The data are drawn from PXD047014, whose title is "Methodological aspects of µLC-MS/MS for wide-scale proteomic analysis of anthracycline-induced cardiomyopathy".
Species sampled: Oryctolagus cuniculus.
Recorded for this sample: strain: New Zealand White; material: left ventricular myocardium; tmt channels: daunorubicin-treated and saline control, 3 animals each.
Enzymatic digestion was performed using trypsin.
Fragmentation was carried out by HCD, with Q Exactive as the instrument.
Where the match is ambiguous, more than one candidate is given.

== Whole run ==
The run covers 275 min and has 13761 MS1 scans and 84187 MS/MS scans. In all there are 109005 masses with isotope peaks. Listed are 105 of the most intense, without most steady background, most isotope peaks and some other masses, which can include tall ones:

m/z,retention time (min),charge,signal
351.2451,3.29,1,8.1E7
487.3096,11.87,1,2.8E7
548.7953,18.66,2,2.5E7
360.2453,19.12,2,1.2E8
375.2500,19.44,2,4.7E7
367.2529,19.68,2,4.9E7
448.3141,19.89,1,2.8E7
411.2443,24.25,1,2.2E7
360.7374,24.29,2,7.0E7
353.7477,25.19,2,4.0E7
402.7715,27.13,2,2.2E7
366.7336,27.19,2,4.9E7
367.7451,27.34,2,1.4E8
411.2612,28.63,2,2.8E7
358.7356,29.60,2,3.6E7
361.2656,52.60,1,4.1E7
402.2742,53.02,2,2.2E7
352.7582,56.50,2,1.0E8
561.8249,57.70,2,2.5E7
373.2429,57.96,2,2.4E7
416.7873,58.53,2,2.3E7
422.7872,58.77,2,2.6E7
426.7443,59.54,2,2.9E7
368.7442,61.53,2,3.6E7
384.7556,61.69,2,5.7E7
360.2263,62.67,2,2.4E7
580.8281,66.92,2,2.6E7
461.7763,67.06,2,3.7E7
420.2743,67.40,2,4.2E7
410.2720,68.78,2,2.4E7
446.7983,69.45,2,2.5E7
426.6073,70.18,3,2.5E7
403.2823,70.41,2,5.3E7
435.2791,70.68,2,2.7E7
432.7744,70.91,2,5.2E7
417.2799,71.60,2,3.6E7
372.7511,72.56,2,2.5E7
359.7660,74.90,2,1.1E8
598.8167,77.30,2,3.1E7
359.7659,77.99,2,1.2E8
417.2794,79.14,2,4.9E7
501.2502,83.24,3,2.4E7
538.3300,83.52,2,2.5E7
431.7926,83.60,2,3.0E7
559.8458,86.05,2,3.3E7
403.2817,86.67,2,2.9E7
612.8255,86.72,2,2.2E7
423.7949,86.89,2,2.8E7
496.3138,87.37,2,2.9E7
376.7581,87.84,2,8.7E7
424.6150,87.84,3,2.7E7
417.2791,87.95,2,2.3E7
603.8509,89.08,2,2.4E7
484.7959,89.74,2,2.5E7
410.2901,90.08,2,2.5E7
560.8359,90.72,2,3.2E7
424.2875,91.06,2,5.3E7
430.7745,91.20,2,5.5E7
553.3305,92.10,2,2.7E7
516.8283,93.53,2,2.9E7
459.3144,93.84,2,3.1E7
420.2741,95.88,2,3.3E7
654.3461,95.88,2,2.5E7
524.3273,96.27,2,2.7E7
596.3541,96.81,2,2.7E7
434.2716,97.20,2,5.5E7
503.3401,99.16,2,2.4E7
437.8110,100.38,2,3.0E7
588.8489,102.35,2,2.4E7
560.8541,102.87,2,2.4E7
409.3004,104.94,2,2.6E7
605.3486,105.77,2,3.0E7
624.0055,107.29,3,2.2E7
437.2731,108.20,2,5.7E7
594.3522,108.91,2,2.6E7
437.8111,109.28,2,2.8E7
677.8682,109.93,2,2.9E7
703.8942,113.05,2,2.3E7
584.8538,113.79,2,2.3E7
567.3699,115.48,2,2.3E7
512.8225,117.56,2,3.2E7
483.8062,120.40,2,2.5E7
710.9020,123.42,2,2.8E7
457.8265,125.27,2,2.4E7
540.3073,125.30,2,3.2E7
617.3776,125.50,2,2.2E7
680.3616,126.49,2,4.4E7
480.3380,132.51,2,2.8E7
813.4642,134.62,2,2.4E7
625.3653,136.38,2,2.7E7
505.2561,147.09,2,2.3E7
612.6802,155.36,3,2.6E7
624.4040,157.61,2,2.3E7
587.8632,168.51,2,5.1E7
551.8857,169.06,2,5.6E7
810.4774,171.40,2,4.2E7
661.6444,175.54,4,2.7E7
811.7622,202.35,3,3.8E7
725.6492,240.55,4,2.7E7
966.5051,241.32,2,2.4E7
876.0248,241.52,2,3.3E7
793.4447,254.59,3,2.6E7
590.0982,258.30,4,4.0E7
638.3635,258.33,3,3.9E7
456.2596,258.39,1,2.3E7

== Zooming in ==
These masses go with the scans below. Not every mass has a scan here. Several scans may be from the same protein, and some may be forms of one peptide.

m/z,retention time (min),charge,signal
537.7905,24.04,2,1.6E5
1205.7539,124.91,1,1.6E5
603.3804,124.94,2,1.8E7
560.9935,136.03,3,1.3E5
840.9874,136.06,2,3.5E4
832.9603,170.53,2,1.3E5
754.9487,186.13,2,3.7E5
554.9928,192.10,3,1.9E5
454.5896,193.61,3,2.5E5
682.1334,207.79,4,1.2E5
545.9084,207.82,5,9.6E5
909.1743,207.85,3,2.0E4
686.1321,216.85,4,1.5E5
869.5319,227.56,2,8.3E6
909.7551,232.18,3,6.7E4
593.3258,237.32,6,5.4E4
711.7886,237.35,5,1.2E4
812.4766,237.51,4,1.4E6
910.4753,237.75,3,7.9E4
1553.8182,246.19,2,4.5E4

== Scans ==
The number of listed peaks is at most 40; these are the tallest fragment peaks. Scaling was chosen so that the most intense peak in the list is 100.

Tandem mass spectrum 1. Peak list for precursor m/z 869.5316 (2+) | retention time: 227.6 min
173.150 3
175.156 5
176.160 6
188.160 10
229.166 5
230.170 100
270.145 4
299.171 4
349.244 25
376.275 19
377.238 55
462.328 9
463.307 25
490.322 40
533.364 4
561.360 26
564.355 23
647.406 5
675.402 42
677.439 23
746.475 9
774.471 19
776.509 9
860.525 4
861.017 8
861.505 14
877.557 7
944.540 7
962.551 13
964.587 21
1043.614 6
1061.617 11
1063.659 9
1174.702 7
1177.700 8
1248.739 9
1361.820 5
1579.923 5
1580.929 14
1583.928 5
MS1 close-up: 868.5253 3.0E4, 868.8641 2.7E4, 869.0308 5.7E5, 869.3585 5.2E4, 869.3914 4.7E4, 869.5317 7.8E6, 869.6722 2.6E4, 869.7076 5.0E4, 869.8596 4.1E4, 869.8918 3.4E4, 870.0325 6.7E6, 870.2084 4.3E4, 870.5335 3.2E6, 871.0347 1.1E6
Likeliest peptide: [TMT6plex]-FLANVSTVLTSK[TMT6plex]
Confidence: 99%
Protein: Hemoglobin subunit alpha-1/2 (P01948) (or a close relative)
Fragment matches: 376.28 y1, 463.31 y2, 564.36 y3, 677.44 y4, 776.51 y5, 877.56 y6, 964.59 y7, 1063.66 y8, 1177.70 y9, 1248.74 y10, 1361.82 y11, 377.24 b1, 490.32 b2, 561.36 b3, 675.40 b4, 774.47 b5, 861.51 b6, 962.55 b7, 1061.62 b8, 1174.70 b9, 944.54 b7-18, 1043.61 b8-18, 349.24 a1, 462.33 a2, 533.36 a3, 647.41 a4, 746.48 a5, 860.53 p-18(2+), 861.02 p-17(2+), 299.17 int. LAN, 230.17 cleaved tag

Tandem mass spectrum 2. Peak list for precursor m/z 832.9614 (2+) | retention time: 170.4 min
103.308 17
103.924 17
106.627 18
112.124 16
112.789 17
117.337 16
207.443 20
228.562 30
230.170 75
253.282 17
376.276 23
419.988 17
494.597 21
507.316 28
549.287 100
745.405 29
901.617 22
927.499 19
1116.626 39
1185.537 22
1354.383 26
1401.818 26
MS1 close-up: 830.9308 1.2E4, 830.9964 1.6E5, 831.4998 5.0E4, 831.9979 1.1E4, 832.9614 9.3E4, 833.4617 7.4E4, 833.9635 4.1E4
Likeliest peptide: [TMT6plex]-FGDPVVQADMK[TMT6plex]
Confidence: 90%
Protein: Uncharacterized protein (G1TRC0)
Fragment matches: 376.28 y1, 507.32 y2, 1116.63 y8, 549.29 b3, 745.41 b5, 230.17 cleaved tag

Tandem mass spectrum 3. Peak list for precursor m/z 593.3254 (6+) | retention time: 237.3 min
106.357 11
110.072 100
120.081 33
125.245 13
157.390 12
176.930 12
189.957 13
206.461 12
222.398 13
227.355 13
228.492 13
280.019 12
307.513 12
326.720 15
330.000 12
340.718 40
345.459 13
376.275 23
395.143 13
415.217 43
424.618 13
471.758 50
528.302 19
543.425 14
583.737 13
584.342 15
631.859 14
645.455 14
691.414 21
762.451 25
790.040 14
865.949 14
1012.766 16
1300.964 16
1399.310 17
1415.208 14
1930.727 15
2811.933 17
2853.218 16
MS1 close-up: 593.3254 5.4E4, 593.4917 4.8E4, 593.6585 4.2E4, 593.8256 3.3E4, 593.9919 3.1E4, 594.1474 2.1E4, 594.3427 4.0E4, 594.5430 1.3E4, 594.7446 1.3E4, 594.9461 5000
Likeliest peptide: [TMT6plex]-LLSHC[Methylthio]LLVTLANHHPSEFTPAVHASLDK[TMT6plex]
Confidence: 90%
Protein: Hemoglobin subunit alpha-1/2 (P01948) (or a close relative)
Fragment matches: 376.28 y1, 691.41 y4, 762.45 y5, 340.72 b4(2+), 415.22 b5(2+), 471.76 b6(2+), 528.30 b7(2+), 110.07 imm(H), 120.08 imm(F)

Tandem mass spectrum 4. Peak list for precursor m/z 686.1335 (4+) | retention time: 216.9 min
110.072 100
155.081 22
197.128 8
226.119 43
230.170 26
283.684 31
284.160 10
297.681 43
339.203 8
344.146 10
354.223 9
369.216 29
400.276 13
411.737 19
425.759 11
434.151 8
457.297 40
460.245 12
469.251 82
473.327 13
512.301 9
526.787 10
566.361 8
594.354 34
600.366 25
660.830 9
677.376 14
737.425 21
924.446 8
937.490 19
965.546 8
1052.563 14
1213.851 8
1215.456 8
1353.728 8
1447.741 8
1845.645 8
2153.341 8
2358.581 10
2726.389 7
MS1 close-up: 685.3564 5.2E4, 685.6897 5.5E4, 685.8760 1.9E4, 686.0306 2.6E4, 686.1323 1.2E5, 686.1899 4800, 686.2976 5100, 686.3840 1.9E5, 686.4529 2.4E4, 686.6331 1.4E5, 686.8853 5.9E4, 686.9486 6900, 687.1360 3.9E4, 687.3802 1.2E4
Likeliest peptide: [TMT6plex]-AVGHLDDLPGALSTLSDLHAH[Oxidation]K[TMT6plex]
Confidence: 70%
Protein: Hemoglobin subunit alpha-1/2 (P01948) (or a close relative), if the peptide is right
Fragment matches: 600.37 y3, 737.43 y4, 369.22 y4(2+), 425.76 y5(2+), 1052.56 y7, 526.79 y7(2+), 1353.73 y10, 677.38 y10(2+), 400.28 b2, 457.30 b3, 594.35 b4, 297.68 b4(2+), 354.22 b5(2+), 411.74 b6(2+), 937.49 b7, 469.25 b7(2+), 512.30 y2-17, 460.25 b7-18(2+), 566.36 a4, 155.08 int. PG, 226.12 int. PGA, 339.20 int. LPGA, 344.15 int. LDD, 110.07 imm(H), 230.17 cleaved tag

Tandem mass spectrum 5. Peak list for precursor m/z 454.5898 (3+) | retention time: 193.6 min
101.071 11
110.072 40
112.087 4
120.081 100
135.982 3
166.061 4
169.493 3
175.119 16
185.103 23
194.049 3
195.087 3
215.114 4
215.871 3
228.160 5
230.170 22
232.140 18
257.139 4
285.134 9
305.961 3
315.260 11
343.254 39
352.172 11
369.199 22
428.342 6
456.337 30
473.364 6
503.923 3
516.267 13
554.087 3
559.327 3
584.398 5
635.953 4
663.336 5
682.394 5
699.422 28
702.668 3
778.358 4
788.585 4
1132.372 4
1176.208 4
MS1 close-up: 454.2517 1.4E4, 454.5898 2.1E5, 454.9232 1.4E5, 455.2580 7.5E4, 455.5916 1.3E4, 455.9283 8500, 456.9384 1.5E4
Likeliest peptide: [TMT6plex]-LLQDFFHGR
Confidence: 99%
Protein: Uncharacterized protein (G1TRC0)
Fragment matches: 175.12 y1, 232.14 y2, 369.20 y3, 185.10 y3(2+), 516.27 y4, 663.34 y5, 778.36 y6, 343.25 b1, 456.34 b2, 584.40 b3, 699.42 b4, 215.11 y2-17, 352.17 y3-17, 682.39 b4-17, 315.26 a1, 428.34 a2, 195.09 int. HG, 257.14 int. FH-28, 285.13 int. FH, 101.07 imm(Q), 110.07 imm(H), 112.09 imm(R-17), 120.08 imm(F), 230.17 cleaved tag

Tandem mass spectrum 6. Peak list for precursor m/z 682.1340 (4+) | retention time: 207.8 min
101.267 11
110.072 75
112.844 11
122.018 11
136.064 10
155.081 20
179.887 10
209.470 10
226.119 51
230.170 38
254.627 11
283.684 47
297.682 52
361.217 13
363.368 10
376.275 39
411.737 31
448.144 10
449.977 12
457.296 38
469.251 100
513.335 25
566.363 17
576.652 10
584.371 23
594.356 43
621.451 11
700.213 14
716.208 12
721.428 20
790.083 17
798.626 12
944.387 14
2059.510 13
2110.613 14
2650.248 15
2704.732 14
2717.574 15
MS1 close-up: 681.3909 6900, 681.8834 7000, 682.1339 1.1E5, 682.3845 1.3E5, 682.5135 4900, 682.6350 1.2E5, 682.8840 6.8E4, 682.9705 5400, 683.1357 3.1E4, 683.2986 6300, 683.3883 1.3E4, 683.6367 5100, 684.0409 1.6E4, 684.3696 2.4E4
Likeliest peptide: [TMT6plex]-AVGHLDDLPGALSTLSDLHAHK[TMT6plex]
Confidence: 90%
Protein: Hemoglobin subunit alpha-1/2 (P01948) (or a close relative)
Fragment matches: 376.28 y1, 513.34 y2, 584.37 y3, 721.43 y4, 361.22 y4(2+), 457.30 b3, 594.36 b4, 297.68 b4(2+), 411.74 b6(2+), 469.25 b7(2+), 566.36 y3-18, 155.08 int. PG, 226.12 int. PGA, 110.07 imm(H), 230.17 cleaved tag

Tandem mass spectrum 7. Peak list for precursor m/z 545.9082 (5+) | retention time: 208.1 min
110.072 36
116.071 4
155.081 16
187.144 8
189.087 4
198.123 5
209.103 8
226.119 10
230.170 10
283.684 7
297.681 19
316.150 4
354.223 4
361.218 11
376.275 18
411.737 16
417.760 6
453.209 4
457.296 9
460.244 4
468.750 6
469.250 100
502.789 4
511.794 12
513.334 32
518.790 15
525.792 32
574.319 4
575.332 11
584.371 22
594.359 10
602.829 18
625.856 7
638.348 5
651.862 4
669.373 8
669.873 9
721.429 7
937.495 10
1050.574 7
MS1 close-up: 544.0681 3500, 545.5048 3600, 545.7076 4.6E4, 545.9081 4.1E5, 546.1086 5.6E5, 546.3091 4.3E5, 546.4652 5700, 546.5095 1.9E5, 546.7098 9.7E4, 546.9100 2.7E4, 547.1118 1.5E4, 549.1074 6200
The same neutral mass as scan 6, in a different charge state and at about the same time. Shared peaks include that scan's b4(2+), b6(2+), b7(2+), y1, y2, y3, y4 and y4(2+).
Likeliest peptide: [TMT6plex]-AVGHLDDLPGALSTLSDLHAHK[TMT6plex]
Confidence: 99%
Protein: Hemoglobin subunit alpha-1/2 (P01948) (or a close relative)
Fragment matches: 376.28 y1, 513.33 y2, 584.37 y3, 721.43 y4, 361.22 y4(2+), 417.76 y5(2+), 518.79 y7(2+), 575.33 y8(2+), 625.86 y9(2+), 669.37 y10(2+), 457.30 b3, 594.36 b4, 297.68 b4(2+), 354.22 b5(2+), 411.74 b6(2+), 937.50 b7, 469.25 b7(2+), 1050.57 b8, 525.79 b8(2+), 574.32 b9(2+), 602.83 b10(2+), 638.35 b11(2+), 460.24 b7-18(2+), 155.08 int. PG, 189.09 int. ST, 209.10 int. HA, 226.12 int. PGA, 316.15 int. LSD, 453.21 int. SDLH, 110.07 imm(H), 230.17 cleaved tag, 669.87 y10(2+) isotope

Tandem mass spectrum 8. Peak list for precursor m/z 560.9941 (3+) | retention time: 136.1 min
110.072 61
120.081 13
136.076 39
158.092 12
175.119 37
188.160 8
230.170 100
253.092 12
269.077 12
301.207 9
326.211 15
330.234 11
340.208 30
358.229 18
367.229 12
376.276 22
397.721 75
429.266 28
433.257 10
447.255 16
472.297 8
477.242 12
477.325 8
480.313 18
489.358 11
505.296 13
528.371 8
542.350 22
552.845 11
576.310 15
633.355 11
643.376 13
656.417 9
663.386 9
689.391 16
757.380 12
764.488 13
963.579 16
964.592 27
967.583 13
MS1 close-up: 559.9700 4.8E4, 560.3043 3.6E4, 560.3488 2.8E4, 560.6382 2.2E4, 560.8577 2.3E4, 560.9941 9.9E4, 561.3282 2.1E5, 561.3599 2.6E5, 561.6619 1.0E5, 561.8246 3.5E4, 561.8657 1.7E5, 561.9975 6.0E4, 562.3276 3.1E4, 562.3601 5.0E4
Likeliest peptide: [TMT6plex]-AQIHDVVLVGGSTR
Confidence: 99%
Protein: Uncharacterized protein (G1TRC0)
Fragment matches: 175.12 y1, 477.24 y5, 576.31 y6, 689.39 y7, 301.21 b1, 429.27 b2, 542.35 b3, 340.21 b4(2+), 397.72 b5(2+), 447.26 b6(2+), 158.09 y1-17, 253.09 int. HD, 110.07 imm(H), 230.17 cleaved tag

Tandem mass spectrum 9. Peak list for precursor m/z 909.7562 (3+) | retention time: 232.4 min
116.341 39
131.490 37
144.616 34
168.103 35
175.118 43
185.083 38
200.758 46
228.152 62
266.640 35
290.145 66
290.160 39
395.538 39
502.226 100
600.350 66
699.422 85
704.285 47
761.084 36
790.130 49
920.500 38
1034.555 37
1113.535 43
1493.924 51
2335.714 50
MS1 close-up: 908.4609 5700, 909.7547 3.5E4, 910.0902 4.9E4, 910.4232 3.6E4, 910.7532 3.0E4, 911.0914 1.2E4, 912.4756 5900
Likeliest peptide: [TMT6plex]-LQEVPHEGPMC[Methylthio]DLLWSDPDDR
Confidence: 90%
Protein: Serine/threonine-protein phosphatase 2A catalytic subunit alpha isoform (PPP2CA, P67777) (or a close relative)
Fragment matches: 175.12 y1, 290.15 y2, 502.23 y4, 704.29 y6, 600.35 b3, 699.42 b4, 1113.54 b17(2+)

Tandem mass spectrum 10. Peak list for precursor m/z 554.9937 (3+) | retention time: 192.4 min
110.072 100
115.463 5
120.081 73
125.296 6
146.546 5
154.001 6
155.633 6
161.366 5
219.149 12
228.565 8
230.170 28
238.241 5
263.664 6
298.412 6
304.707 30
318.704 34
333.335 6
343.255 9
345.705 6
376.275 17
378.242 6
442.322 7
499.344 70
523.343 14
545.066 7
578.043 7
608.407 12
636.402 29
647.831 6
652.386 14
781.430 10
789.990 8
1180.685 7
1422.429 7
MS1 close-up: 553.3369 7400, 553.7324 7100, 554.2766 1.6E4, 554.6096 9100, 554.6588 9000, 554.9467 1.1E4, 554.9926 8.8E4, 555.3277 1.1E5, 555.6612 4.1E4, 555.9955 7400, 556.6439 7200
Likeliest peptide: [TMT6plex]-LVGHFVEEFK[TMT6plex]
Confidence: 99%
Protein: Uncharacterized protein (G1TRC0)
Fragment matches: 376.28 y1, 523.34 y2, 652.39 y3, 781.43 y4, 343.26 b1, 442.32 b2, 499.34 b3, 636.40 b4, 318.70 b4(2+), 608.41 a4, 110.07 imm(H), 120.08 imm(F), 230.17 cleaved tag

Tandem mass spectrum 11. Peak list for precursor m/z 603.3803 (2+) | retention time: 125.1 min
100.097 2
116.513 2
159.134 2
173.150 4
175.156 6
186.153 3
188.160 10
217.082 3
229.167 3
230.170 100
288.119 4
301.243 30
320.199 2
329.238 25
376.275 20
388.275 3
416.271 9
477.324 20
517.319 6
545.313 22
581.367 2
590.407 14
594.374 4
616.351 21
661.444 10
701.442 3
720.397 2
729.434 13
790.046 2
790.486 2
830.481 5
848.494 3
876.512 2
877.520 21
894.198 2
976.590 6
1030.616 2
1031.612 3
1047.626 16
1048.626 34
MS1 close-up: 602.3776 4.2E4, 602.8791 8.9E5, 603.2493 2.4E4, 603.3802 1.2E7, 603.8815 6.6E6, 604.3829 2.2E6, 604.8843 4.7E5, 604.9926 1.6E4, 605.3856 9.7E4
Likeliest peptide: [TMT6plex]-VSEALTK[TMT6plex]
Confidence: 99%
Protein: Hemoglobin subunit alpha-1/2 (P01948) (or a close relative)
Fragment matches: 376.28 y1, 477.32 y2, 590.41 y3, 661.44 y4, 790.49 y5, 877.52 y6, 329.24 b1, 416.27 b2, 545.31 b3, 616.35 b4, 729.43 b5, 830.48 b6, 301.24 a1, 388.28 a2, 517.32 a3, 701.44 a5, 594.37 p-18(2+), 217.08 int. SE, 288.12 int. SEA, 230.17 cleaved tag

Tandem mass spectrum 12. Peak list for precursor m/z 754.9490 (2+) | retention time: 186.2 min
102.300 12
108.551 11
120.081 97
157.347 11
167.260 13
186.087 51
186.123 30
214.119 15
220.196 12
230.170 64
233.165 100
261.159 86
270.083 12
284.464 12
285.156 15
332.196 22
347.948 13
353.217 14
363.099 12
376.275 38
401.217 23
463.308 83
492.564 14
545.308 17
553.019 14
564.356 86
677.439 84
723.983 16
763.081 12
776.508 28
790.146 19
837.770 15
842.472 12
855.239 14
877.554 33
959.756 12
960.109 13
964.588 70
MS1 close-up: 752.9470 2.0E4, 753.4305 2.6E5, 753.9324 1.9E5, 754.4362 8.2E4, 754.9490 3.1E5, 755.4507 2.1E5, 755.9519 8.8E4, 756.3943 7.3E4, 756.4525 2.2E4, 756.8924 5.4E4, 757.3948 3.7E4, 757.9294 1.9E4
Relative to scan 1, this peptide measures about 229.17 Da lighter. Recurring here: that scan's y1, y2, y3, y4, y5, y6 and y7. Shifted by that mass: scan 1's b2 to 261.16, b3 to 332.20, b5 to 545.31.
Likeliest peptide: FLANVSTVLTSK[TMT6plex]
Confidence: 99%
Protein: Hemoglobin subunit alpha-1/2 (P01948) (or a close relative)
Fragment matches: 376.28 y1, 463.31 y2, 564.36 y3, 677.44 y4, 776.51 y5, 877.55 y6, 964.59 y7, 261.16 b2, 332.20 b3, 545.31 b5, 233.17 a2, 186.09 int. AN, 186.12 int. NV-28, 214.12 int. NV, 285.16 int. ANV, 120.08 imm(F), 230.17 cleaved tag

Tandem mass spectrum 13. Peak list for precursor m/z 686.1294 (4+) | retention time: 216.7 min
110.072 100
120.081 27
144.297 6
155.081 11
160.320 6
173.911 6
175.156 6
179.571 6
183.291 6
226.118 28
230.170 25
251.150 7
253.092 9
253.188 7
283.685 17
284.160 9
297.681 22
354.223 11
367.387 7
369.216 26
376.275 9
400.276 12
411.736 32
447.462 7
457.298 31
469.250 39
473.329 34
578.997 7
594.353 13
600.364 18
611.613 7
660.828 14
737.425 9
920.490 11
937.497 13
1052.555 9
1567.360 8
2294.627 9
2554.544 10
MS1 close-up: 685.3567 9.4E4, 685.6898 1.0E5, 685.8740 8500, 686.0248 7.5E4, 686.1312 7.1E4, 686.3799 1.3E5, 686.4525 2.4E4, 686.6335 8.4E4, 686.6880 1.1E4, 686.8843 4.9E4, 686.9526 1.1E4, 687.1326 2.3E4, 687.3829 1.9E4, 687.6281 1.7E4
Likeliest peptide: [TMT6plex]-AVGHLDDLPGALSTLSDLHAH[Oxidation]K[TMT6plex]
Confidence: 40%
Protein: Hemoglobin subunit alpha-1/2 (P01948) (or a close relative), if the peptide is right
Fragment matches: 376.28 y1, 600.36 y3, 737.43 y4, 369.22 y4(2+), 1052.56 y7, 400.28 b2, 457.30 b3, 594.35 b4, 297.68 b4(2+), 354.22 b5(2+), 411.74 b6(2+), 937.50 b7, 469.25 b7(2+), 155.08 int. PG, 226.12 int. PGA, 251.15 int. HL, 110.07 imm(H), 230.17 cleaved tag

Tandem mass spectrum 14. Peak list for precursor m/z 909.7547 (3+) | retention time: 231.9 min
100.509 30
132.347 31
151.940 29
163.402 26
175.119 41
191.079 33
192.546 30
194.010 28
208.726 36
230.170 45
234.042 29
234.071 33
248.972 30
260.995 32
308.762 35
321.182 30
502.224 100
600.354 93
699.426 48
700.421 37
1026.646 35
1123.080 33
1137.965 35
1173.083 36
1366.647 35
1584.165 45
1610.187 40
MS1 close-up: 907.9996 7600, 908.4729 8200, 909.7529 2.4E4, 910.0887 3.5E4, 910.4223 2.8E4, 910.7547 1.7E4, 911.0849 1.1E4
The same precursor as scan 9 and at about the same time. Shared peaks include that scan's b3, b4, y1 and y4.
Likeliest peptide: [TMT6plex]-LQEVPHEGPMC[Methylthio]DLLWSDPDDR
Confidence: 60%
Protein: Serine/threonine-protein phosphatase 2A catalytic subunit alpha isoform (PPP2CA, P67777) (or a close relative), if the peptide is right
Fragment matches: 175.12 y1, 502.22 y4, 600.35 b3, 699.43 b4, 230.17 cleaved tag

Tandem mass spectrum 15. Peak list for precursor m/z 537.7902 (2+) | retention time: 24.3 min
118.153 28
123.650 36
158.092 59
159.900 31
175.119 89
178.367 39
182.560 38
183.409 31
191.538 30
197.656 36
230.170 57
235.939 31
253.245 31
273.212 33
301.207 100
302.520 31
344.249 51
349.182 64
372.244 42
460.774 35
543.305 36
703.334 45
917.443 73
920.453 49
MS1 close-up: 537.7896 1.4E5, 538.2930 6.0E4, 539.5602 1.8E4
Likeliest peptide: no peptide assigned

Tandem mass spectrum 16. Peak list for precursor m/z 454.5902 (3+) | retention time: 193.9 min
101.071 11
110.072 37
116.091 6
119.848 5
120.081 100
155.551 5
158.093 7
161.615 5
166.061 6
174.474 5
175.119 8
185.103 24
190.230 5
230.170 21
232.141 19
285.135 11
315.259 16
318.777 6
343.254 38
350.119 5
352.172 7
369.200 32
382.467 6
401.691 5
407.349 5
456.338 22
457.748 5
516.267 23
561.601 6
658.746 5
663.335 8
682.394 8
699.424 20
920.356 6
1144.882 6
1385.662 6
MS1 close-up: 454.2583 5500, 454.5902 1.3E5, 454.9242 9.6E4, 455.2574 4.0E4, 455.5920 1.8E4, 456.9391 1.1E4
The same precursor as scan 5 and at about the same time. Recurring here: scan 5's b2, b4, y1, y2, y3, y3(2+), y4 and y5.
Likeliest peptide: [TMT6plex]-LLQDFFHGR
Confidence: 99%
Protein: Uncharacterized protein (G1TRC0)
Fragment matches: 175.12 y1, 232.14 y2, 369.20 y3, 185.10 y3(2+), 516.27 y4, 663.34 y5, 343.25 b1, 456.34 b2, 699.42 b4, 158.09 y1-17, 352.17 y3-17, 682.39 b4-17, 315.26 a1, 285.14 int. FH, 101.07 imm(Q), 110.07 imm(H), 120.08 imm(F), 230.17 cleaved tag

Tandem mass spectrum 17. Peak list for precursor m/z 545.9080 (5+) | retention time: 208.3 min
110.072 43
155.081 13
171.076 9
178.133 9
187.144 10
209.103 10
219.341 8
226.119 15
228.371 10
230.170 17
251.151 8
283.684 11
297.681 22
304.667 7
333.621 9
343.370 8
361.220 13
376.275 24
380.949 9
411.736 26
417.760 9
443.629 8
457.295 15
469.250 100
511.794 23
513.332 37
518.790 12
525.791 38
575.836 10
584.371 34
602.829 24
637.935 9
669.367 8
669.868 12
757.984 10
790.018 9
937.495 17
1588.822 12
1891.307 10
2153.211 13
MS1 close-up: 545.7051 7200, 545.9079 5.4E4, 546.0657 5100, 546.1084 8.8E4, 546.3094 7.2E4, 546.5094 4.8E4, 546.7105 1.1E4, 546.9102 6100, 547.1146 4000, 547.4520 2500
Same precursor as scan 7 and at about the same time. Recurring here: that scan's b10(2+), y1, y2, y3, y4(2+), y5(2+), y7(2+) and y10(2+).
Likeliest peptide: [TMT6plex]-AVGHLDDLPGALSTLSDLHAHK[TMT6plex]
Confidence: 99%
Protein: Hemoglobin subunit alpha-1/2 (P01948) (or a close relative)
Fragment matches: 376.28 y1, 513.33 y2, 584.37 y3, 361.22 y4(2+), 417.76 y5(2+), 518.79 y7(2+), 669.37 y10(2+), 457.30 b3, 297.68 b4(2+), 411.74 b6(2+), 937.50 b7, 469.25 b7(2+), 525.79 b8(2+), 602.83 b10(2+), 155.08 int. PG, 209.10 int. HA, 226.12 int. PGA, 251.15 int. HL, 110.07 imm(H), 230.17 cleaved tag, 669.87 y10(2+) isotope

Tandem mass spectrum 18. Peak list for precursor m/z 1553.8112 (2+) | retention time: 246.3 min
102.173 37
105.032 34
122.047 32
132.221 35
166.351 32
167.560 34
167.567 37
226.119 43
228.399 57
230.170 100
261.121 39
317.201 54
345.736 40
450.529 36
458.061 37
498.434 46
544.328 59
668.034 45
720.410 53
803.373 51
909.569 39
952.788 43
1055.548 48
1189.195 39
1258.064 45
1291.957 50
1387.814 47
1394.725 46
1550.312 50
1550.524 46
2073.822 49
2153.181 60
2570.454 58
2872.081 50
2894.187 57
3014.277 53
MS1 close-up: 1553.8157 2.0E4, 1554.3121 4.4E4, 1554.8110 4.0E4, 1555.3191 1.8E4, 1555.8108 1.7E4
Likeliest peptide: [TMT6plex]-SINPDEAVAYGAAVQAAILMGDQSEK[TMT6plex]
Confidence: 60%
Protein: Uncharacterized protein (G1TRC0), if the peptide is right
Fragment matches: 720.41 y4, 317.20 b1, 544.33 b3, 1055.55 b8, 230.17 cleaved tag

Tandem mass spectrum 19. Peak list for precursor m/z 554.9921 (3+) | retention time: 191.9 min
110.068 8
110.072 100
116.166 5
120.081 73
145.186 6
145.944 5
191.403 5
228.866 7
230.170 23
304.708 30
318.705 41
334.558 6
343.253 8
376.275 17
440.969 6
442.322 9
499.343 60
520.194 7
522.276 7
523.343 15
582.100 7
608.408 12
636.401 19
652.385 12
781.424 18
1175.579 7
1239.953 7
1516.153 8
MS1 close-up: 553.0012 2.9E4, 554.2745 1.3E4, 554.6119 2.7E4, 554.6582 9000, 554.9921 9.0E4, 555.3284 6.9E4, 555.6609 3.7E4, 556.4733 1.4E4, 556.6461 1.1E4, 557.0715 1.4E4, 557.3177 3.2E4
The same precursor as scan 10 and at about the same time. The peaks in common include scan 10's b2, b3, b4, b4(2+), y1, y2, y3 and y4.
Likeliest peptide: [TMT6plex]-LVGHFVEEFK[TMT6plex]
Confidence: 99%
Protein: Uncharacterized protein (G1TRC0)
Fragment matches: 376.28 y1, 523.34 y2, 652.39 y3, 781.42 y4, 343.25 b1, 442.32 b2, 499.34 b3, 636.40 b4, 318.71 b4(2+), 608.41 a4, 110.07 imm(H), 120.08 imm(F), 230.17 cleaved tag

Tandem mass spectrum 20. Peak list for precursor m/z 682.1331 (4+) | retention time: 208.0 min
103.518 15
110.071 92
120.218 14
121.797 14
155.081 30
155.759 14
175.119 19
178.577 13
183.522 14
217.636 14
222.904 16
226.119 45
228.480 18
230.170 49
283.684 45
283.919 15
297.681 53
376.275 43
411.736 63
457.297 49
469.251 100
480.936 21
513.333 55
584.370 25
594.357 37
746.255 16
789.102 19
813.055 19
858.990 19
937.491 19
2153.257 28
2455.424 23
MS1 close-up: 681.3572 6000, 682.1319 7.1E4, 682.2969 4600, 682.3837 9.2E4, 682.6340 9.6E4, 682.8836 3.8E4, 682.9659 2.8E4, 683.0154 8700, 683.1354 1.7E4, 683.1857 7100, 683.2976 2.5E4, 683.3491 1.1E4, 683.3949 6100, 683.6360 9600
Same neutral mass as scan 17, in a different charge state and at about the same time. Recurring here: scan 17's b3, b4(2+), b6(2+), b7, b7(2+), y1, y2 and y3.
Likeliest peptide: [TMT6plex]-AVGHLDDLPGALSTLSDLHAHK[TMT6plex]
Confidence: 90%
Protein: Hemoglobin subunit alpha-1/2 (P01948) (or a close relative)
Fragment matches: 376.28 y1, 513.33 y2, 584.37 y3, 457.30 b3, 594.36 b4, 297.68 b4(2+), 411.74 b6(2+), 937.49 b7, 469.25 b7(2+), 155.08 int. PG, 226.12 int. PGA, 110.07 imm(H), 230.17 cleaved tag

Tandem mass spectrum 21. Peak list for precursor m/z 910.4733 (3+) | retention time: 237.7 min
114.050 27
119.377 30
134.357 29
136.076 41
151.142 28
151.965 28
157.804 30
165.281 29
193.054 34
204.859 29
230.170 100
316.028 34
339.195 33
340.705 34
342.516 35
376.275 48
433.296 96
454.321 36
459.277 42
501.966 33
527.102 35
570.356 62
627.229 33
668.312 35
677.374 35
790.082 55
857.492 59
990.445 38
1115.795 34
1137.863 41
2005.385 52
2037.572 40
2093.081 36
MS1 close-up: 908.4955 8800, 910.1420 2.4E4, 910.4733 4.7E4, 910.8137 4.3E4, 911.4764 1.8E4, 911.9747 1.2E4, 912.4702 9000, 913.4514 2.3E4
Likeliest peptide: [TMT6plex]-GTAIGIDLGTTYSC[Methylthio]VGVFQ[Deamidated]HGK[TMT6plex]
Confidence: 55%
Lower-ranked matches: [TMT6plex]-GTAIGIDLGTTYSC[Methylthio]VGVFQHGK[TMT6plex] selected as M+1 [5%]
The extra dalton could be deamidation or an isotope peak.
Protein: Uncharacterized protein (G1TRC0), if the peptide is right
Fragment matches for the first candidate: 376.28 y1, 433.30 y2, 570.36 y3, 459.28 b3, 857.49 b7, 136.08 imm(Y), 230.17 cleaved tag

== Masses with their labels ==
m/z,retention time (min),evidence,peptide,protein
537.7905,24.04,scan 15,unknown,-
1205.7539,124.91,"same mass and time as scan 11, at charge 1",[TMT6plex]-VSEALTK[TMT6plex],Hemoglobin subunit alpha-1/2 (P01948) (or a close relative)
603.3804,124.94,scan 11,[TMT6plex]-VSEALTK[TMT6plex],Hemoglobin subunit alpha-1/2 (P01948) (or a close relative)
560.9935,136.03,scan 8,[TMT6plex]-AQIHDVVLVGGSTR,Uncharacterized protein (G1TRC0)
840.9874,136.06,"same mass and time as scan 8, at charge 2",[TMT6plex]-AQIHDVVLVGGSTR,Uncharacterized protein (G1TRC0)
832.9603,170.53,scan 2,[TMT6plex]-FGDPVVQADMK[TMT6plex],Uncharacterized protein (G1TRC0)
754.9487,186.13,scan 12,FLANVSTVLTSK[TMT6plex],Hemoglobin subunit alpha-1/2 (P01948) (or a close relative)
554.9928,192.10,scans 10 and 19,[TMT6plex]-LVGHFVEEFK[TMT6plex],Uncharacterized protein (G1TRC0)
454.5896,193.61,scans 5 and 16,[TMT6plex]-LLQDFFHGR,Uncharacterized protein (G1TRC0)
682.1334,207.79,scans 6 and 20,[TMT6plex]-AVGHLDDLPGALSTLSDLHAHK[TMT6plex],Hemoglobin subunit alpha-1/2 (P01948) (or a close relative)
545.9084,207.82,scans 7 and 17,[TMT6plex]-AVGHLDDLPGALSTLSDLHAHK[TMT6plex],Hemoglobin subunit alpha-1/2 (P01948) (or a close relative)
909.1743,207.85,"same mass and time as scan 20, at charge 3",[TMT6plex]-AVGHLDDLPGALSTLSDLHAHK[TMT6plex],Hemoglobin subunit alpha-1/2 (P01948) (or a close relative)
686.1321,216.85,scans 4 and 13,[TMT6plex]-AVGHLDDLPGALSTLSDLHAH[Oxidation]K[TMT6plex] (uncertain),"Hemoglobin subunit alpha-1/2 (P01948) (or a close relative), if the peptide is right"
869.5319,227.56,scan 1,[TMT6plex]-FLANVSTVLTSK[TMT6plex],Hemoglobin subunit alpha-1/2 (P01948) (or a close relative)
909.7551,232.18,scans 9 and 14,[TMT6plex]-LQEVPHEGPMC[Methylthio]DLLWSDPDDR,PPP2CA (or a close relative)
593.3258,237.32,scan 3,[TMT6plex]-LLSHC[Methylthio]LLVTLANHHPSEFTPAVHASLDK[TMT6plex],Hemoglobin subunit alpha-1/2 (P01948) (or a close relative)
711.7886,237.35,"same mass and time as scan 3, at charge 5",[TMT6plex]-LLSHC[Methylthio]LLVTLANHHPSEFTPAVHASLDK[TMT6plex],Hemoglobin subunit alpha-1/2 (P01948) (or a close relative)
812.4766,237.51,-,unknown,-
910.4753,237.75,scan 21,[TMT6plex]-GTAIGIDLGTTYSC[Methylthio]VGVFQ[Deamidated]HGK[TMT6plex] (uncertain),"Uncharacterized protein (G1TRC0), if the peptide is right"
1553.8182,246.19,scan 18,[TMT6plex]-SINPDEAVAYGAAVQAAILMGDQSEK[TMT6plex] (uncertain),"Uncharacterized protein (G1TRC0), if the peptide is right"

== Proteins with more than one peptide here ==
- Scans 1, 3, 6, 7, 11, 12, 17 and 20: 4 peptides of Hemoglobin subunit alpha-1/2 (P01948). These scans cover residues 63-91 and 101-140 of its 142 residues. Scans 4 and 13 may belong here too.
- Scans 2, 5, 8, 10, 16 and 19: 4 peptides of Uncharacterized protein (G1TRC0). These scans cover residues 78-88, 237-246, 329-342 and 349-357 of its 681 residues. Scans 18 and 21 may belong here too.